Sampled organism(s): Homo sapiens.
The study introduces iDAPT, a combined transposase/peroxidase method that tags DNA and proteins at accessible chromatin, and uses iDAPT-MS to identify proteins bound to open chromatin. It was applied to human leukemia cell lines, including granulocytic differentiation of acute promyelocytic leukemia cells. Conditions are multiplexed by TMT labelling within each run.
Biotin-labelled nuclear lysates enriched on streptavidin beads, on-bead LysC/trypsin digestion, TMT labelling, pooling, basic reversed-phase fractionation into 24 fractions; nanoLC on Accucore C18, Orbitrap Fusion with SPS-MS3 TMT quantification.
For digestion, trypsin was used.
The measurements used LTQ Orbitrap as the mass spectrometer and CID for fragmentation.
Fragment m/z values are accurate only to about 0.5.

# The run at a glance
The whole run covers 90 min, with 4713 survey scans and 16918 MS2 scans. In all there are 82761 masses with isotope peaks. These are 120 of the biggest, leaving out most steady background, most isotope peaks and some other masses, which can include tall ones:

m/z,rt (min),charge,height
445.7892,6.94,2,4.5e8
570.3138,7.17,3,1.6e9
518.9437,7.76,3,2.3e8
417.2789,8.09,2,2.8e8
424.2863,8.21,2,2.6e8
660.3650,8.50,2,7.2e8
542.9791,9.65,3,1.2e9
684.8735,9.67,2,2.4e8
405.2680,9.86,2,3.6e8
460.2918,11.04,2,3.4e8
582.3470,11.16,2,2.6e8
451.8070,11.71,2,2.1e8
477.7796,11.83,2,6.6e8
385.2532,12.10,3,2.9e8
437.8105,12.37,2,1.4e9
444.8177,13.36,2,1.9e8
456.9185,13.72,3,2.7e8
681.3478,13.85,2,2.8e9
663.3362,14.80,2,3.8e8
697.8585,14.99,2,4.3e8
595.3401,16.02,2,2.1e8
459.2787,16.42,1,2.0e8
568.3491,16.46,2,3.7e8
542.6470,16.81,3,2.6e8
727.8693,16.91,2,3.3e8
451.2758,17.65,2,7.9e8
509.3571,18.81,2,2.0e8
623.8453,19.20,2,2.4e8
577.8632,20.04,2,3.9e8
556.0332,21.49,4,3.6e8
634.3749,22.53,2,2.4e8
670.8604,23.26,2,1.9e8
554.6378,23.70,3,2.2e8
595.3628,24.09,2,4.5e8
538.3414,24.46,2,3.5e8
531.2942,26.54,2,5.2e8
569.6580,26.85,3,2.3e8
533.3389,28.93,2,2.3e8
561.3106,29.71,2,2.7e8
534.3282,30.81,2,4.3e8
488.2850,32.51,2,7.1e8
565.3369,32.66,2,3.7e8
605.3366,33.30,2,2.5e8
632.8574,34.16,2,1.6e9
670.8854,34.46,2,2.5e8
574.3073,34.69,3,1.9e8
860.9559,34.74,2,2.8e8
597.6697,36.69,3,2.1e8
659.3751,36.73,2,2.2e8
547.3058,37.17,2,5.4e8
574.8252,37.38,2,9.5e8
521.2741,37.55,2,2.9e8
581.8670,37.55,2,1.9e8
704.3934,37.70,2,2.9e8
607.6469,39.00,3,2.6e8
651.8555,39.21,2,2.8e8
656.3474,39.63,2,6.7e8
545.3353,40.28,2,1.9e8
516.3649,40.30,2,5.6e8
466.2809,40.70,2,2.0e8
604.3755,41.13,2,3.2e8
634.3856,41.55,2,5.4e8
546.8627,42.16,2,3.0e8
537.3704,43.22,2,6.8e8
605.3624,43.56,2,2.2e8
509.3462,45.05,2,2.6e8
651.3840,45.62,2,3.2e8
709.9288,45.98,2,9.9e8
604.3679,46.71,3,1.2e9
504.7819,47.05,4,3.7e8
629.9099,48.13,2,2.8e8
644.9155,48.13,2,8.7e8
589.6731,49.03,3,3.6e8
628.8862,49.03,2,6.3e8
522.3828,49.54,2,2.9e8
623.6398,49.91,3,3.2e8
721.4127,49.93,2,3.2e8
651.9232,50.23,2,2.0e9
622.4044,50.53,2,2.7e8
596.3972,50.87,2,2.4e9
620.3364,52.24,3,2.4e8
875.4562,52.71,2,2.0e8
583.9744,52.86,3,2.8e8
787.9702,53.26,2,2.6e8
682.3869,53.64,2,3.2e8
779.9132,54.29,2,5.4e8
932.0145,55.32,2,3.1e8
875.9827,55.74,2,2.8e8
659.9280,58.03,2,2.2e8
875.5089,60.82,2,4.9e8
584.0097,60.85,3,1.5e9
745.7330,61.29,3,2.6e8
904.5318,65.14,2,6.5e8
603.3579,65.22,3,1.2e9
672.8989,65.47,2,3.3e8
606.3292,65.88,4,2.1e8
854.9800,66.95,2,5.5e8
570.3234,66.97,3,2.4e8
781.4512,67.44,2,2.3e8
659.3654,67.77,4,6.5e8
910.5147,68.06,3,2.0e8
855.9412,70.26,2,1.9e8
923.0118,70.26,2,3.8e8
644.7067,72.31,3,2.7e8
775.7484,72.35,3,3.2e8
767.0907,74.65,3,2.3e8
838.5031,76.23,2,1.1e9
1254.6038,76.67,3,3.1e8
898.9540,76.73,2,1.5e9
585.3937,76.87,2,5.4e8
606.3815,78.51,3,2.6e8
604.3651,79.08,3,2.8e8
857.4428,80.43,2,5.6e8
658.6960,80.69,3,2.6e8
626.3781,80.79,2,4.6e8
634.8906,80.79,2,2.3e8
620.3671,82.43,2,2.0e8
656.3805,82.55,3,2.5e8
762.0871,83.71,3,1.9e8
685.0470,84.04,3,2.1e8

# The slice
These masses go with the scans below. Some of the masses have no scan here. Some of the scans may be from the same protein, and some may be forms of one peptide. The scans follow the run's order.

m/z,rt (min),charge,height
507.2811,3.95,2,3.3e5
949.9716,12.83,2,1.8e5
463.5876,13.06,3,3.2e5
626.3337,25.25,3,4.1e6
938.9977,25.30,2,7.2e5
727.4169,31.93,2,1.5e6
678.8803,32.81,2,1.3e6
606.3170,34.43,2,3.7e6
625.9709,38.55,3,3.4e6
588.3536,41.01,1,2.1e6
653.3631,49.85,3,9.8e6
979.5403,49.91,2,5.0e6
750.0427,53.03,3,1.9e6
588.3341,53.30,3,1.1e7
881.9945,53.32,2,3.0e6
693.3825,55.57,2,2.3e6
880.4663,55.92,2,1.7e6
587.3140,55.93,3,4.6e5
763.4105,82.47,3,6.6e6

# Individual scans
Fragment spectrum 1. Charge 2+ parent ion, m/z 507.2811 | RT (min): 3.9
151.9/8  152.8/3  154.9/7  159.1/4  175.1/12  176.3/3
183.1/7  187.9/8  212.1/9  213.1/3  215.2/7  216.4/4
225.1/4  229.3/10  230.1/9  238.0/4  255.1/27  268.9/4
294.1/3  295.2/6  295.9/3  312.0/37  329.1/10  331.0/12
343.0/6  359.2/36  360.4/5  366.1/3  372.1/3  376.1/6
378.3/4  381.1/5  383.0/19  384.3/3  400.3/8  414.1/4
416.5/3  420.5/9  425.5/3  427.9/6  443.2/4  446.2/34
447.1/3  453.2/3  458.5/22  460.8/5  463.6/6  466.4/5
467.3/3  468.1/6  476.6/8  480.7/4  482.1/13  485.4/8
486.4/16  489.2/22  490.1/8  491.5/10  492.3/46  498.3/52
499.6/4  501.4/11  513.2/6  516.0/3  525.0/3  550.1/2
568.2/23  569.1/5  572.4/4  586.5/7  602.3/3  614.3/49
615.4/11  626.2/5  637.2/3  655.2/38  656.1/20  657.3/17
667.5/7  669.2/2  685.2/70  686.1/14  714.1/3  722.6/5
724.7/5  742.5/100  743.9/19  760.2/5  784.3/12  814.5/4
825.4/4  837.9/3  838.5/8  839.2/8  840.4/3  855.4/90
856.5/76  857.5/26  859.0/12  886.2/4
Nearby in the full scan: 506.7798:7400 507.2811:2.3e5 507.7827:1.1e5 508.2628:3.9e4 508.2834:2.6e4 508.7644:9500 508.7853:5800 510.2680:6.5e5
Matched peaks: 175.1 [y1+ +R] | 329.1 [y3+ +GP] | 568.2 [y6+ +PAA] | 655.2 [y7+ +S] | 359.2 [b1+ +[+229.1629]-E] | 446.2 [b2+ +S] | 614.3 [b4+ +PA] | 685.2 [b5+ +A] | 255.1 [y2-NH3+] | 498.3 [precursor-H2O++] | 447.1 [b2+ M+1] | 569.1 [y6+ M+1] | 615.4 [b4+ M+1] | 656.1 [y7+ M+1] | 686.1 [b5+ M+1]
Putative peptide: [+229.1629]-ESPAAGPR
Match probability: 0.70

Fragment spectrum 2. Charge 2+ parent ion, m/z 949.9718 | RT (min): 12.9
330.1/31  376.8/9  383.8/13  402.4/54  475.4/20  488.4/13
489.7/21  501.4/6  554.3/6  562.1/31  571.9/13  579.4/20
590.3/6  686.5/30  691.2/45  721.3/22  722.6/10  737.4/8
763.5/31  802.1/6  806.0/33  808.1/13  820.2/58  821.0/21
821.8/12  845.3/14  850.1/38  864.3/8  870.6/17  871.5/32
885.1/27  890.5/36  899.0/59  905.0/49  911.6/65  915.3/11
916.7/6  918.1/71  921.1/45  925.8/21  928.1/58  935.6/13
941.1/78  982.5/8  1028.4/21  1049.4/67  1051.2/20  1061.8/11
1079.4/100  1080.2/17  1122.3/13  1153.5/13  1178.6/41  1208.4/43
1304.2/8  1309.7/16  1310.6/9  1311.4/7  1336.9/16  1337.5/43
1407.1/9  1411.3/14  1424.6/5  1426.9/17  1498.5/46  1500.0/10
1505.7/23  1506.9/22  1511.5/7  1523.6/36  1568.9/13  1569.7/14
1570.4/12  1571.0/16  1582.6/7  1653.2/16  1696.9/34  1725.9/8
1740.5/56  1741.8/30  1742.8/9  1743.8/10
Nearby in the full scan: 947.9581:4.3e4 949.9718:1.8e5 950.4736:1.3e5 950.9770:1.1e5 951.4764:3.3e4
Matched peaks: 475.4 [y2+ +VK[+229.1629]] | 562.1 [y3+ +S] | 691.2 [y4+ +E] | 820.2 [y5+ +E] | 935.6 [y6+ +D] | 1049.4 [y7+ +N] | 1178.6 [y8+ +E] | 1309.7 [y9+ +M] | 402.4 [b2+ +[+229.1629]-TA] | 590.3 [b4+ +ST] | 721.3 [b5+ +M] | 850.1 [b6+ +E] | 1079.4 [b8+ +ND] | 1208.4 [b9+ +E] | 1337.5 [b10+ +E] | 1424.6 [b11+ +S] | 1523.6 [b12+ +V] | 941.1 [precursor-H2O++] | 821.0 [y5+ M+1] | 1080.2 [b8+ M+1] | 1310.6 [y9+ M+1]
Putative peptide: [+229.1629]-TASTMENDEESVK[+229.1629]
Match probability: 0.99

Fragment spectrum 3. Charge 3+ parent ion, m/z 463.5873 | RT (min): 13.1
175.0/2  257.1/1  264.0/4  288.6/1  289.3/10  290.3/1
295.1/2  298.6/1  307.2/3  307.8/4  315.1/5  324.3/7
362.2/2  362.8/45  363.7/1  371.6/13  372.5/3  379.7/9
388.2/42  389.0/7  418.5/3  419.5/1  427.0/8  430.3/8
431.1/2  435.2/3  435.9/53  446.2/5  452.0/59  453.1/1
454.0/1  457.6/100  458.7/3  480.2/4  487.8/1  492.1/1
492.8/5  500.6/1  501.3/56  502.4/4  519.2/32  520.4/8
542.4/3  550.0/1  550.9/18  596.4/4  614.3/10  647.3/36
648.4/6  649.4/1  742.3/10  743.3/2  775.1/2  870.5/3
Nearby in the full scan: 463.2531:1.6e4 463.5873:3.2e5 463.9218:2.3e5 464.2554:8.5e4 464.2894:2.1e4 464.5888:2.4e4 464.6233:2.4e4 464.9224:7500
Matched peaks: 388.2 [y3+ +VNR] | 519.2 [y4+ +M] | 647.3 [y5+ +Q] | 324.3 [y5++] | 480.2 [y8++ +PSQ] | 430.3 [b2+ +[+229.1629]-SL] | 614.3 [b4+ +PS] | 742.3 [b5+ +Q] | 371.6 [b5++] | 870.5 [b6+ +Q] | 435.9 [b6++] | 501.3 [b7++ +M] | 550.9 [b8++ +V] | 596.4 [b4-H2O+] | 362.8 [b5-H2O++] | 289.3 [y2+ or a1+] | 457.6 [precursor-H2O+++] | 389.0 [y3+ M+1] | 520.4 [y4+ M+1] | 648.4 [y5+ M+1] | 743.3 [b5+ M+1]
Putative peptide: [+229.1629]-SLPSQQMVNR
Match probability: 0.99

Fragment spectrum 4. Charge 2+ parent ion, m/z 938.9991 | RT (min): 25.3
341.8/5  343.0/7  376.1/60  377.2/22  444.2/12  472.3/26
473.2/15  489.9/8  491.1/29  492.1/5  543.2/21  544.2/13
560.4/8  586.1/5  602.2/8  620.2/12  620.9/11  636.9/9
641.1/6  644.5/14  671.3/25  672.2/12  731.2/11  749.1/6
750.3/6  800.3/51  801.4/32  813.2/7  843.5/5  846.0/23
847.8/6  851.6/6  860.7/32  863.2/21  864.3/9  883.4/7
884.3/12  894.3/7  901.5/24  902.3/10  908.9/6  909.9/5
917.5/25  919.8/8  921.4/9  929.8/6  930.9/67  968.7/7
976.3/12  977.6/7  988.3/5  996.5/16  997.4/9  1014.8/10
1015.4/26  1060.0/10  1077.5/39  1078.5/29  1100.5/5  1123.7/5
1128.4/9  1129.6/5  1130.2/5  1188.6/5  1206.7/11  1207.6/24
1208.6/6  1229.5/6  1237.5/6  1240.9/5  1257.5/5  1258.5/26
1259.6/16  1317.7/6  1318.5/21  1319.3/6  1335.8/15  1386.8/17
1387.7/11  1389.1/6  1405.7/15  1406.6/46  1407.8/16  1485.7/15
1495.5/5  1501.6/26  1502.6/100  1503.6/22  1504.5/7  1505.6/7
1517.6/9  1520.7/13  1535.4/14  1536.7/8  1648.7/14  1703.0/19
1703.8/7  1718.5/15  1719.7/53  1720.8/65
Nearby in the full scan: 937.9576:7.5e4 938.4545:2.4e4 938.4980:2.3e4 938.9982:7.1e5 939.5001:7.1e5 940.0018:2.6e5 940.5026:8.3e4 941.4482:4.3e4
Matched peaks: 376.1 [y1+ +K[+229.1629]] | 491.1 [y2+ +D] | 620.2 [y3+ +E] | 863.2 [y5+ +NE] | 976.3 [y6+ +L] | 1077.5 [y7+ +T] | 1206.7 [y8+ +E] | 1405.7 [y10+ +AQ] | 343.0 [b1+ +[+229.1629]-L] | 472.3 [b2+ +E] | 543.2 [b3+ +A] | 671.3 [b4+ +Q] | 800.3 [b5+ +E] | 901.5 [b6+ +T] | 1128.4 [b8+ +LN] | 1257.5 [b9+ +E] | 1386.8 [b10+ +E] | 1501.6 [b11+ +D] | 602.2 [y3-H2O+] | 731.2 [y4-H2O+] | 1188.6 [y8-H2O+] | 1317.7 [y9-NH3+] | 1517.6 [y11-NH3+] | 883.4 [b6-H2O+] | 884.3 [b6-NH3+] | 996.5 [b7-H2O+] | 444.2 [a2+] | 1100.5 [a8+] | 1229.5 [a9+] | 930.9 [precursor-NH3++] | 492.1 [y2+ M+1] | 672.2 [b4+ M+1] | 801.4 [b5+ M+1] | 864.3 [y5+ M+1] | 1078.5 [y7+ M+1] | 1129.6 [b8+ M+1] | 1387.7 [b10+ M+1]
Putative peptide: [+229.1629]-LEAQETLNEEDK[+229.1629]
Match probability: 0.99

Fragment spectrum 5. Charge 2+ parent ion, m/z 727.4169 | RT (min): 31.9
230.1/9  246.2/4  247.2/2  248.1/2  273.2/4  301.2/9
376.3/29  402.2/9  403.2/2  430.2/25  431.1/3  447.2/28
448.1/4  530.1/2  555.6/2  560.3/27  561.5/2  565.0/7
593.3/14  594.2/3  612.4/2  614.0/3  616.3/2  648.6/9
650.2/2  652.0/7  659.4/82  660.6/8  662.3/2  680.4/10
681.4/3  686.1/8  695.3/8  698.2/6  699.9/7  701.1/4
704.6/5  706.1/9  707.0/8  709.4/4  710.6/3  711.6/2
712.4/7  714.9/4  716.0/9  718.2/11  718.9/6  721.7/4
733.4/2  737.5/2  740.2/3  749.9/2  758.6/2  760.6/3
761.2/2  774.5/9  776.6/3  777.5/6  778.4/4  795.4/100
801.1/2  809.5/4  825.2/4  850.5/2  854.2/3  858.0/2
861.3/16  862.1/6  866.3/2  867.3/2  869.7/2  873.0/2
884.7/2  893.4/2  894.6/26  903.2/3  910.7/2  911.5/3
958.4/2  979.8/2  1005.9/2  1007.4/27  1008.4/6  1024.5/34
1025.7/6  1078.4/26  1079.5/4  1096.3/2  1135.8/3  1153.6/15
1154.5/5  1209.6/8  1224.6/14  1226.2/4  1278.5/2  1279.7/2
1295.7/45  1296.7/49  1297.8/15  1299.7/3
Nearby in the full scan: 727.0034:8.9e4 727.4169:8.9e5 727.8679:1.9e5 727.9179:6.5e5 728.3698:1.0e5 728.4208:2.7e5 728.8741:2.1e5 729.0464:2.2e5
Matched peaks: 376.3 [y1+ +K[+229.1629]] | 447.2 [y2+ +A] | 560.3 [y3+ +L] | 659.4 [y4+ +V] | 774.5 [y5+ +D] | 1024.5 [y7+ +YS] | 1153.6 [y8+ +E] | 301.2 [b1+ +[+229.1629]-A] | 430.2 [b2+ +E] | 593.3 [b3+ +Y] | 680.4 [b4+ +S] | 795.4 [b5+ +D] | 1007.4 [b7+ +VL] | 1078.4 [b8+ +A] | 662.3 [b4-H2O+] | 273.2 [a1+] | 402.2 [a2+] | 718.2 [precursor-H2O++] | 431.1 [b2+ M+1] | 448.1 [y2+ M+1] | 561.5 [y3+ M+1] | 594.2 [b3+ M+1] | 660.6 [y4+ M+1] | 681.4 [b4+ M+1] | 1008.4 [b7+ M+1] | 1025.7 [y7+ M+1] | 1079.5 [b8+ M+1] | 1154.5 [y8+ M+1]
Putative peptide: [+229.1629]-AEYSDVLAK[+229.1629]
Match probability: 0.99

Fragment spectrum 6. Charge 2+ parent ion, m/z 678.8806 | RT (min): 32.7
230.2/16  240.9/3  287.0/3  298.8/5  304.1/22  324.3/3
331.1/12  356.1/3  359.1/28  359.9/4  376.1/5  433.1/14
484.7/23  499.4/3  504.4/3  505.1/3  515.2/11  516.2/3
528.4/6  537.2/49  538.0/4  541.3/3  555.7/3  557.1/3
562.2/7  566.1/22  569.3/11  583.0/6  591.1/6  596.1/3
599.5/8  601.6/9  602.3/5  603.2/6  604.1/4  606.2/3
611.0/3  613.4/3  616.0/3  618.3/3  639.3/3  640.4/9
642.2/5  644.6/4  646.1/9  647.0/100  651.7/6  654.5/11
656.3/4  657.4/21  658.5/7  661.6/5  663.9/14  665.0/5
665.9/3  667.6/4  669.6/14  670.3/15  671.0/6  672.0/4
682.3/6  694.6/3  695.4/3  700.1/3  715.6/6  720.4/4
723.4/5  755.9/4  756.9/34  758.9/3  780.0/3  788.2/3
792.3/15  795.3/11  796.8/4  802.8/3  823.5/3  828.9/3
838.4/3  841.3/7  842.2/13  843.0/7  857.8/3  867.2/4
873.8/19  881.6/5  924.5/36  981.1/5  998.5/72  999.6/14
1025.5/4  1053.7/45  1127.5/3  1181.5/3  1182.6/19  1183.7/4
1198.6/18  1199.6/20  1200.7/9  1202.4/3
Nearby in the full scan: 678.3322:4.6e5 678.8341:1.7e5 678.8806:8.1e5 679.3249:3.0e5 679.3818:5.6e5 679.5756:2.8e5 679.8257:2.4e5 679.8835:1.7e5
Matched peaks: 304.1 [y2+ +ER] | 433.1 [y3+ +E] | 562.2 [y4+ +E] | 998.5 [y8+] | 359.1 [b1+ +[+229.1629]-E] | 569.3 [b3+ +PL] | 682.3 [b4+ +I] | 924.5 [b6+ +LE] | 1053.7 [b7+ +E] | 1182.6 [b8+ +E] | 331.1 [a1+] | 541.3 [a3+] | 359.9 [b1+ M+1] | 999.6 [y8+ M+1] | 1183.7 [b8+ M+1]
Putative peptide: [+229.1629]-EPLILEEER
Match probability: 0.95

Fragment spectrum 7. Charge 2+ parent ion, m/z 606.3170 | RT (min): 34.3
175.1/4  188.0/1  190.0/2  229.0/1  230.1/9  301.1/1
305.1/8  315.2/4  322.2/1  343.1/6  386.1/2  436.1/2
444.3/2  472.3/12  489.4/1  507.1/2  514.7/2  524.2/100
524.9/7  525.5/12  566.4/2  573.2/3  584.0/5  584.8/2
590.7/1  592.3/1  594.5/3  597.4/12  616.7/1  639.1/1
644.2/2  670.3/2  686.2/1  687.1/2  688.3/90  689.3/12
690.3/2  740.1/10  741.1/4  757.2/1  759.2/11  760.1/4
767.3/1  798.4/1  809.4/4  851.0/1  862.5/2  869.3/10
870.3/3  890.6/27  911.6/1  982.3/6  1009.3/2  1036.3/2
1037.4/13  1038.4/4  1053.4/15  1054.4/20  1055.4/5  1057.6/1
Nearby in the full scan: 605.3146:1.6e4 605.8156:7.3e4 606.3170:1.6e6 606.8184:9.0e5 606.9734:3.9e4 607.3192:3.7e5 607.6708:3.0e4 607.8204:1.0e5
Matched peaks: 175.1 [y1+ +R] | 524.2 [y4+ +AMF] | 740.1 [y6+ +TD] | 869.3 [y7+ +E] | 343.1 [b1+ +[+229.1629]-L] | 472.3 [b2+ +E] | 573.2 [b3+ +T] | 688.3 [b4+ +D] | 759.2 [b5+ +A] | 890.6 [b6+ +M] | 1037.4 [b7+ +F] | 305.1 [y2-NH3+] | 315.2 [a1+] | 862.5 [a6+] | 597.4 [precursor-H2O++] | 689.3 [b4+ M+1] | 741.1 [y6+ M+1] | 760.1 [b5+ M+1] | 870.3 [y7+ M+1] | 1038.4 [b7+ M+1]
Putative peptide: [+229.1629]-LETDAMFR
Match probability: 0.99

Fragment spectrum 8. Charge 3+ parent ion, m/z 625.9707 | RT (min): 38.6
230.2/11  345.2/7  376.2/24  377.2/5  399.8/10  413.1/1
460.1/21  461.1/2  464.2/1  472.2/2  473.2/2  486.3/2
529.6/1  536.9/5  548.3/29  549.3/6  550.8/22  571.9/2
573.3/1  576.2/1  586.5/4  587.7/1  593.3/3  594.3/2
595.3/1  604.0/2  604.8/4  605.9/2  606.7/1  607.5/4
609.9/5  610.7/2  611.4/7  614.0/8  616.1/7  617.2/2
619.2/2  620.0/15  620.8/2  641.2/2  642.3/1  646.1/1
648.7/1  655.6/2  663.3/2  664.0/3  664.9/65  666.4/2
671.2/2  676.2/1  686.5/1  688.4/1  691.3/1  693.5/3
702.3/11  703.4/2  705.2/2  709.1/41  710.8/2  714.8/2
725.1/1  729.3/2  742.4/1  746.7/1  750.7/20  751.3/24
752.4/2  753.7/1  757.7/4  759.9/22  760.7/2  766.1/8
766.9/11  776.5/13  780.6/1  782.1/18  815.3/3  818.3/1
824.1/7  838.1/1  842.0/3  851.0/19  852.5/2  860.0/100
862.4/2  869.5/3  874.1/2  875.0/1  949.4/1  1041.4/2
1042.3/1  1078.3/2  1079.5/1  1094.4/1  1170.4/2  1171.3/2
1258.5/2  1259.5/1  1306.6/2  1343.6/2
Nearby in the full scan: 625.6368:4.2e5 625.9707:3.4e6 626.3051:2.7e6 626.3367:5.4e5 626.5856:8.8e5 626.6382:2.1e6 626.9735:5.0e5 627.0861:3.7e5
Matched peaks: 376.2 [y1+ +K[+229.1629]] | 548.3 [y3+ +GD] | 663.3 [y4+ +D] | 776.5 [y5+ +I] | 586.5 [y8++ +LME[+21.9819]] | 709.1 [y11++ +GST] | 766.1 [y12++ +D] | 345.2 [b1+ +[+229.1629]-D] | 460.1 [b2+ +D] | 550.8 [b8++] | 607.5 [b9++ +I] | 664.9 [b10++ +D] | 693.5 [b11++ +G] | 751.3 [b12++ +D] | 473.2 [y2-H2O+] | 620.0 [precursor-H2O+++] | 377.2 [y1+ M+1] | 461.1 [b2+ M+1] | 549.3 [y3+ M+1]
Putative peptide: [+229.1629]-DDGSTLMEIDGDK[+229.1629] with a sodium ion in place of a proton (+21.982 Da); the site is not settled
Match probability: 0.90

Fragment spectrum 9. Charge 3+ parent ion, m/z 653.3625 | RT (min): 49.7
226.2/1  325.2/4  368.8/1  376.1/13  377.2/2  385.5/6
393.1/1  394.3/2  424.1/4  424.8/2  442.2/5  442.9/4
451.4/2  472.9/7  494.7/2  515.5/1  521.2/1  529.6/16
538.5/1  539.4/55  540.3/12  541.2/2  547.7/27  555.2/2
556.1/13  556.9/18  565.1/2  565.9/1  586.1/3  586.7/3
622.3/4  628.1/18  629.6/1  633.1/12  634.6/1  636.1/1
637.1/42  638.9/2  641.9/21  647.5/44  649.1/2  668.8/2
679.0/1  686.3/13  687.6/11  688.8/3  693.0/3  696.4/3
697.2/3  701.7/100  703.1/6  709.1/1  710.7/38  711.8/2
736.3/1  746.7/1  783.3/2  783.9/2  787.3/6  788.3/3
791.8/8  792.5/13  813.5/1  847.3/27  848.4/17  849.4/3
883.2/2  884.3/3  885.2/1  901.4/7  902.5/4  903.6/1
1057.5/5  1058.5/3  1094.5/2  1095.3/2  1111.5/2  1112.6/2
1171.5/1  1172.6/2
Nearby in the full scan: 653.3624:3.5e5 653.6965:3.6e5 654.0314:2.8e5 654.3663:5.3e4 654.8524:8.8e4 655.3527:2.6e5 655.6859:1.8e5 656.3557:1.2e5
Matched peaks: 376.1 [y1+ +K[+229.1629]] | 539.4 [y2+ +Y] | 686.3 [y3+ +F] | 787.3 [y4+ +T] | 901.4 [y5+ +N] | 1111.5 [y7+ +PL] | 556.1 [y7++] | 668.8 [y9++ +PQ] | 565.1 [b3+ +[+229.1629]-YTA] | 622.3 [b4+ +G] | 847.3 [b6+ +PQ] | 424.1 [b6++] | 472.9 [b7++ +P] | 1057.5 [b8+ +L] | 529.6 [b8++] | 1171.5 [b9+ +N] | 637.1 [b10++ +T] | 710.7 [b11++ +F] | 791.8 [b12++ +Y] | 547.7 [y7-NH3++ or y7-H2O++] | 647.5 [precursor-H2O+++] | 377.2 [y1+ M+1] | 540.3 [y2+ M+1] | 788.3 [y4+ M+1] | 848.4 [b6+ M+1] | 902.5 [y5+ M+1] | 1058.5 [b8+ M+1]
Putative peptide: [+229.1629]-YTAGPQPLNTFYK[+229.1629]
Match probability: 0.99

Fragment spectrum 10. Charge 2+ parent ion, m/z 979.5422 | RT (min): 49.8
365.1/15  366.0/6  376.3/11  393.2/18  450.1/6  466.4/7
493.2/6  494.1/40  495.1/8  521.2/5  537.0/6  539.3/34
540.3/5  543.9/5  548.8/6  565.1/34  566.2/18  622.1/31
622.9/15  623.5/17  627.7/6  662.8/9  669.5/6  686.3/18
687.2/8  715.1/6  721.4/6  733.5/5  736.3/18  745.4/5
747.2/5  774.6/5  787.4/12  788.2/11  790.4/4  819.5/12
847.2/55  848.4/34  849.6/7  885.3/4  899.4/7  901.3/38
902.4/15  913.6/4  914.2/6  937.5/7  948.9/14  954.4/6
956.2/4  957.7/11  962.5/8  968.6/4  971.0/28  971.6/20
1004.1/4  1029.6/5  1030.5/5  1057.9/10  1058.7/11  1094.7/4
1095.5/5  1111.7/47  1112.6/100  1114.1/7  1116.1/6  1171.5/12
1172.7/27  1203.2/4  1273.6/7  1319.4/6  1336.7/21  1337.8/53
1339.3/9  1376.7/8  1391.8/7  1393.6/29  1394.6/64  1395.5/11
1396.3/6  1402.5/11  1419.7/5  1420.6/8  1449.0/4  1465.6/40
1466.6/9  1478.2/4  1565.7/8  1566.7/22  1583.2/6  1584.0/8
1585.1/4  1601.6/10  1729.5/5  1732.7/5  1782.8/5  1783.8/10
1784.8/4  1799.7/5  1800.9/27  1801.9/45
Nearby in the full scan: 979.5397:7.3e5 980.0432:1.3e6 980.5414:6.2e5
Same neutral mass as scan 9, at another charge and at about the same time. Shared peaks include scan 9's b6+, b9+, y1+, y2+, y3+, y4+, y5+ and y7+.
Matched peaks: 376.3 [y1+ +K[+229.1629]] | 539.3 [y2+ +Y] | 686.3 [y3+ +F] | 787.4 [y4+ +T] | 901.3 [y5+ +N] | 1111.7 [y7+ +PL] | 1336.7 [y9+ +PQ] | 1393.6 [y10+ +G] | 393.2 [b1+ +[+229.1629]-Y] | 494.1 [b2+ +T] | 565.1 [b3+ +A] | 622.1 [b4+ +G] | 847.2 [b6+ +PQ] | 1171.5 [b9+ +PLN] | 1419.7 [b11+ +TF] | 521.2 [y2-H2O+] | 1376.7 [y10-NH3+] | 1402.5 [b11-NH3+] | 365.1 [a1+] | 537.0 [a3+] | 495.1 [b2+ M+1] | 540.3 [y2+ M+1] | 687.2 [y3+ M+1] | 848.4 [b6+ M+1] | 902.4 [y5+ M+1]
Putative peptide: [+229.1629]-YTAGPQPLNTFYK[+229.1629]
Match probability: 0.99

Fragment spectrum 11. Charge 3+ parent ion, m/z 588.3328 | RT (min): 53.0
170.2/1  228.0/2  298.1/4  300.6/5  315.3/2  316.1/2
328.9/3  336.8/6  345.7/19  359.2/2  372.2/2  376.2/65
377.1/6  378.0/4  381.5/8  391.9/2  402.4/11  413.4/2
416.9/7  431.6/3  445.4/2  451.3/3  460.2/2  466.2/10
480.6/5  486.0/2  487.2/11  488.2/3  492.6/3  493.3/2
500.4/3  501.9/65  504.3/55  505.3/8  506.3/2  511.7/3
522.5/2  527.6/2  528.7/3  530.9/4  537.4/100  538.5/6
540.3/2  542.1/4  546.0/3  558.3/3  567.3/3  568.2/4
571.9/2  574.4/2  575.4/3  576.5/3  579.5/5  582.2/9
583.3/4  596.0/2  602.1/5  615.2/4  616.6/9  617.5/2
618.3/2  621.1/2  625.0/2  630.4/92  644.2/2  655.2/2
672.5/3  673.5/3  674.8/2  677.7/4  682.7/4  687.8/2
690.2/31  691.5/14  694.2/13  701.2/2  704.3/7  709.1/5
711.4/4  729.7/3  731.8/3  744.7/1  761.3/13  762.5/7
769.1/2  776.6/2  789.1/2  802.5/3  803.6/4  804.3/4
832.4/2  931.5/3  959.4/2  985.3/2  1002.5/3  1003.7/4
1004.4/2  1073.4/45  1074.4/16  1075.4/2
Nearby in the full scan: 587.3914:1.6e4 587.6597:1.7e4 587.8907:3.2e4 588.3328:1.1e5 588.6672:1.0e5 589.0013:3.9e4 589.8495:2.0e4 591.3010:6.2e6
Matched peaks: 376.2 [y1+ +K[+229.1629]] | 504.3 [y2+ +Q] | 690.2 [y3+ +W] | 345.7 [y3++] | 761.3 [y4+ +A] | 832.4 [y5+ +A] | 704.3 [b4+] | 402.4 [b5++ +V] | 931.5 [b6+ +Q] | 466.2 [b6++] | 1002.5 [b7+ +A] | 501.9 [b7++] | 1073.4 [b8+ +A] | 537.4 [b8++] | 630.4 [b9++ +W] | 487.2 [y2-NH3+] | 460.2 [b2-H2O+] | 694.2 [b10++ or y10++] | 582.2 [precursor-H2O+++] | 488.2 [y2-NH3+ M+1] | 505.3 [y2+ M+1] | 762.5 [y4+ M+1] | 1074.4 [b8+ M+1]
Putative peptide: [+229.1629]-FTPEVQAAWQK[+229.1629]
Match probability: 0.99

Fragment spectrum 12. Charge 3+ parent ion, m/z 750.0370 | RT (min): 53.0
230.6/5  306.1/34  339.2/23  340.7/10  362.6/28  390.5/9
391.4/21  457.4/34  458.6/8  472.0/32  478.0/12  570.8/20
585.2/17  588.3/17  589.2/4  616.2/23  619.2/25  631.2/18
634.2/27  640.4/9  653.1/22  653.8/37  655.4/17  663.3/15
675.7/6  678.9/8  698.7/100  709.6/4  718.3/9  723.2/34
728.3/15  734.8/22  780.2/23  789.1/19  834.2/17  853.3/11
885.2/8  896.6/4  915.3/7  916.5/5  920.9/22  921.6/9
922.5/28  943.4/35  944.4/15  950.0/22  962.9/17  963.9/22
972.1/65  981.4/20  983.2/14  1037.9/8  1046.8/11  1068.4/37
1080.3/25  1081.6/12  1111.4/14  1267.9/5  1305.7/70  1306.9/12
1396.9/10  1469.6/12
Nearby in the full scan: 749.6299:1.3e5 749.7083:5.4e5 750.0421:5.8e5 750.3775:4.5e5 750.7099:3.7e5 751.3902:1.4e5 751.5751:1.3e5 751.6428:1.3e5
Matched peaks: 306.1 [y2+ +MR] | 981.4 [y8+] | 1080.3 [y9+ +V] | 1305.7 [y11+ +PQ] | 653.8 [y11++] | 734.8 [y12++ +Y] | 896.6 [y15++ +EHG] | 457.4 [b2+ +[+229.1629]-LN] | 723.2 [b4+ +EH] | 362.6 [b4++] | 780.2 [b5+ +G] | 943.4 [b6+ +Y] | 472.0 [b6++] | 585.2 [b8++ +PQ] | 1267.9 [b9+ +V] | 634.2 [b9++] | 698.7 [b10++ +E] | 972.1 [b15++] | 1037.9 [b16++ +M] | 631.2 [y5-NH3+] | 718.3 [b11-H2O++] | 962.9 [b15-H2O++] | 458.6 [b2+ M+1] | 944.4 [b6+ M+1]
Putative peptide: [+229.1629]-LNEHGYPQVEGFVQDMR
Match probability: 0.99

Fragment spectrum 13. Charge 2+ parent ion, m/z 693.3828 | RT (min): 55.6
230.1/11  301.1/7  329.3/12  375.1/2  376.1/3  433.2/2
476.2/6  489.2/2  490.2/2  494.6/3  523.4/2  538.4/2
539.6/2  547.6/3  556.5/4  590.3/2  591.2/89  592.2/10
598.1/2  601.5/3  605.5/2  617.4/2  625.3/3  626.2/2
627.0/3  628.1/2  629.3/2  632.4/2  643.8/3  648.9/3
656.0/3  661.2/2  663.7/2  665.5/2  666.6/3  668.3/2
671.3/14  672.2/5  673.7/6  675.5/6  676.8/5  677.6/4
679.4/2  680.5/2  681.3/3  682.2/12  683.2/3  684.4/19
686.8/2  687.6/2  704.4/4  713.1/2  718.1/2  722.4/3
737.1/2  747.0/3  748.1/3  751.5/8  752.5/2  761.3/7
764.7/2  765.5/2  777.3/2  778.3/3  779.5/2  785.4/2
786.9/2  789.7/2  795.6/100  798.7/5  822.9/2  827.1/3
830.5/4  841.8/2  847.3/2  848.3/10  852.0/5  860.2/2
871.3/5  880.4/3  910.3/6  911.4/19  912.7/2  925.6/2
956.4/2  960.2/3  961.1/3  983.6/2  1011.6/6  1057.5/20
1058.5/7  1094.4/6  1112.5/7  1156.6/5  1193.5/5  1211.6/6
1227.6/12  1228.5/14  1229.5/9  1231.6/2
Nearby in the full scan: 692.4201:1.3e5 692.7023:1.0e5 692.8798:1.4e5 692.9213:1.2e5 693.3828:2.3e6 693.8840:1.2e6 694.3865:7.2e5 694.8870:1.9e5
Matched peaks: 625.3 [y5+] | 682.2 [y6+ +G] | 795.6 [y7+ +I] | 910.3 [y8+ +D] | 1057.5 [y9+ +F] | 329.3 [b1+ +[+229.1629]-V] | 476.2 [b2+ +F] | 591.2 [b3+ +D] | 704.4 [b4+ +I] | 761.3 [b5+ +G] | 848.3 [b6+ +S] | 1011.6 [b7+ +Y] | 1112.5 [b8+ +T] | 1211.6 [b9+ +V] | 777.3 [y7-H2O+] | 778.3 [y7-NH3+] | 830.5 [b6-H2O+] | 1193.5 [b9-H2O+] | 301.1 [a1+] | 684.4 [precursor-H2O++] | 592.2 [b3+ M+1] | 683.2 [y6+ M+1] | 1058.5 [y9+ M+1]
Putative peptide: [+229.1629]-VFDIGSYTVR
Match probability: 0.99

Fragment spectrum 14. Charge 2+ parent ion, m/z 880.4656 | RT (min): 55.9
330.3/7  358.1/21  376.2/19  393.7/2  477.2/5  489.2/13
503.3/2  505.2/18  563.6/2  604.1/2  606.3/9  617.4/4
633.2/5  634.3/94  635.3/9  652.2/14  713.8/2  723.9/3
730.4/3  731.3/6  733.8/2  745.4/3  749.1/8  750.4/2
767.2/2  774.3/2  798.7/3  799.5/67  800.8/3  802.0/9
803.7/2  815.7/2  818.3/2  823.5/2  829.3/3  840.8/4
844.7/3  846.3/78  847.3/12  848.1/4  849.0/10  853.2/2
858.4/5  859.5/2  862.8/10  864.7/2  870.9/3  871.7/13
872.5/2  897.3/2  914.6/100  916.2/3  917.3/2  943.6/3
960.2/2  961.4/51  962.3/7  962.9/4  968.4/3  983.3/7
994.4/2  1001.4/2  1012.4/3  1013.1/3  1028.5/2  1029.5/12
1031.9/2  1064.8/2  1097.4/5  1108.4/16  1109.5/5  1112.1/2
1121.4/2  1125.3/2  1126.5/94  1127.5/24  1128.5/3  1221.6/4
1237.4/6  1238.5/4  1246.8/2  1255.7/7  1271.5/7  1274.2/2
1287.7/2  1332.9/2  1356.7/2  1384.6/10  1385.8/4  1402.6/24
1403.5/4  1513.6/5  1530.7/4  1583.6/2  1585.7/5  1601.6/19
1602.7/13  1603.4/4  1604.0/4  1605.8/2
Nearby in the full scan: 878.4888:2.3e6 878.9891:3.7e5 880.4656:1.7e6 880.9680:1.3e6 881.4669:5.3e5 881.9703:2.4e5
Matched peaks: 376.2 [y1+ +K[+229.1629]] | 489.2 [y2+ +L] | 652.2 [y3+ +Y] | 799.5 [y4+ +F] | 914.6 [y5+ +D] | 1029.5 [y6+ +N[+0.9840]] | 1126.5 [y7+ +P] | 1255.7 [y8+ +E] | 1402.6 [y9+ +F] | 358.1 [b1+ +[+229.1629]-Q] | 505.2 [b2+ +F] | 731.3 [b4+ +EP] | 846.3 [b5+ +N[+0.9840]] | 961.4 [b6+ +D] | 1108.4 [b7+ +F] | 1271.5 [b8+ +Y] | 1384.6 [b9+ +L] | 1012.4 [y6-NH3+] | 617.4 [b3-NH3+] | 829.3 [b5-NH3+] | 477.2 [a2+] | 606.3 [a3+] | 818.3 [a5+] | 634.3 [b3+ or y3-H2O+] | 871.7 [precursor-H2O++] | 847.3 [b5+ M+1] | 962.3 [b6+ M+1] | 1127.5 [y7+ M+1] | 1403.5 [y9+ M+1]
Putative peptide: [+229.1629]-QFEPN[+0.9840]DFYLK[+229.1629]
Match probability: 0.99

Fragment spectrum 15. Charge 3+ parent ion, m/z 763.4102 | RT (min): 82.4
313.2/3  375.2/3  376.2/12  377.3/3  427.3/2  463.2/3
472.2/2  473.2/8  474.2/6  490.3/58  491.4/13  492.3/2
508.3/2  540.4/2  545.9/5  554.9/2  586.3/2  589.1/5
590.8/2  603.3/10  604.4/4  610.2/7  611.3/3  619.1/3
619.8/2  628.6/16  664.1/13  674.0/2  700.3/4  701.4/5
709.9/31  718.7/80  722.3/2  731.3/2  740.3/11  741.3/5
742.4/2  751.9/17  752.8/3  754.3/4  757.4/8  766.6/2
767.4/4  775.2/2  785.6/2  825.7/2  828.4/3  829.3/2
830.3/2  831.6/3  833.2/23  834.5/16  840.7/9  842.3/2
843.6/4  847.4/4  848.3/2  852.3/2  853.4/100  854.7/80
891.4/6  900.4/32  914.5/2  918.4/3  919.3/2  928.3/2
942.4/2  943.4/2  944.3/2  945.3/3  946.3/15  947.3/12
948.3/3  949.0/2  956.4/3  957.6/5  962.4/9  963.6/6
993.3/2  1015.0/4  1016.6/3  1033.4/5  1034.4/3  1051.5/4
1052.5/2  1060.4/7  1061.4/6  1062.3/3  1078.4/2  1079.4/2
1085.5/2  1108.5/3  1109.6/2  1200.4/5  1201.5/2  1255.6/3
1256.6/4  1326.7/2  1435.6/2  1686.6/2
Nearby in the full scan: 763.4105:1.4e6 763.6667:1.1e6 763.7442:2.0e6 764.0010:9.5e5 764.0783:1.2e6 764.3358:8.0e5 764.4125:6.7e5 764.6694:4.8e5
Matched peaks: 376.2 [y1+ +K[+229.1629]] | 490.3 [y2+ +N] | 603.3 [y3+ +I] | 847.4 [y5+ +ED] | 962.4 [y6+ +D] | 1033.4 [y7+ +A] | 590.8 [y8++ +F] | 1435.6 [y11+ +PTG] | 718.7 [y11++] | 831.6 [y13++ +LI] | 740.3 [b4+] | 853.4 [b5+ +I] | 1051.5 [b7+ +PT] | 1108.5 [b8+ +G] | 1255.6 [b9+ +F] | 628.6 [b9++] | 1326.7 [b10+ +A] | 664.1 [b10++] | 900.4 [b14++] | 473.2 [y2-NH3+] | 586.3 [y3-NH3+] | 700.3 [y4-H2O+] | 701.4 [y4-NH3+] | 834.5 [b13-H2O++] | 377.3 [y1+ M+1] | 491.4 [y2+ M+1] | 604.4 [y3+ M+1] | 741.3 [b4+ M+1] | 848.3 [y5+ M+1] | 1034.4 [y7+ M+1] | 1052.5 [b7+ M+1]
Putative peptide: [+229.1629]-YFSLIPTGFADEDINK[+229.1629]
Match probability: 0.99

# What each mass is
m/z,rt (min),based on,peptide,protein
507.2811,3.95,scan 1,[+229.1629]-ESPAAGPR (uncertain),"BAZ2A, if the peptide is right"
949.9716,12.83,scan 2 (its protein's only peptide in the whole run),[+229.1629]-TASTMENDEESVK[+229.1629],SLC25A36 (rests on one peptide)
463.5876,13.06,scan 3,[+229.1629]-SLPSQQMVNR,ADNP
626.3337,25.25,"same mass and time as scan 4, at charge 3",[+229.1629]-LEAQETLNEEDK[+229.1629],BAZ2A
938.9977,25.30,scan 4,[+229.1629]-LEAQETLNEEDK[+229.1629],BAZ2A
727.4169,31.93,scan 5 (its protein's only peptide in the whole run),[+229.1629]-AEYSDVLAK[+229.1629],AHDC1 (rests on one peptide)
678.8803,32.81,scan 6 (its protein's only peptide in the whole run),[+229.1629]-EPLILEEER,WDR3 (rests on one peptide)
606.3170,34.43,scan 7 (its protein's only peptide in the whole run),[+229.1629]-LETDAMFR,YJU2B (rests on one peptide)
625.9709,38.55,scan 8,[+229.1629]-DDGSTLMEIDGDK[+229.1629] + a sodium ion in place of a proton (+21.982 Da) (site open),ACTL6A
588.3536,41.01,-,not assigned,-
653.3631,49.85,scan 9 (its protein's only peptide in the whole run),[+229.1629]-YTAGPQPLNTFYK[+229.1629],SLC33A1 (rests on one peptide)
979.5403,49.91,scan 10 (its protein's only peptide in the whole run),[+229.1629]-YTAGPQPLNTFYK[+229.1629],SLC33A1 (rests on one peptide)
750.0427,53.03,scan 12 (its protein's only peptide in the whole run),[+229.1629]-LNEHGYPQVEGFVQDMR,SP140L (or a close relative) (rests on one peptide)
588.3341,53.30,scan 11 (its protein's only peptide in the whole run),[+229.1629]-FTPEVQAAWQK[+229.1629],HBE1 (or a close relative) (rests on one peptide)
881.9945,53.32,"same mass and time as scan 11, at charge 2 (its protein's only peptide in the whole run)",[+229.1629]-FTPEVQAAWQK[+229.1629],HBE1 (or a close relative) (rests on one peptide)
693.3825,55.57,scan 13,[+229.1629]-VFDIGSYTVR,ACTL6A
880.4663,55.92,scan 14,[+229.1629]-QFEPN[+0.9840]DFYLK[+229.1629],ADNP
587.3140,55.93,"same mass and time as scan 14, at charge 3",[+229.1629]-QFEPN[+0.9840]DFYLK[+229.1629],ADNP
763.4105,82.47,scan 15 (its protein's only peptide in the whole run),[+229.1629]-YFSLIPTGFADEDINK[+229.1629],ETNK1 (rests on one peptide)

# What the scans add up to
- Scans 3 and 14: 2 peptides of Activity-dependent neuroprotector homeobox protein (ADNP, Q9H2P0). These scans cover residues 40-49 and 297-306 of its 1102 residues.
- Scans 8 and 13: 2 peptides of Actin-like protein 6A (ACTL6A, O96019). These scans cover residues 15-24 and 48-60 of its 429 residues.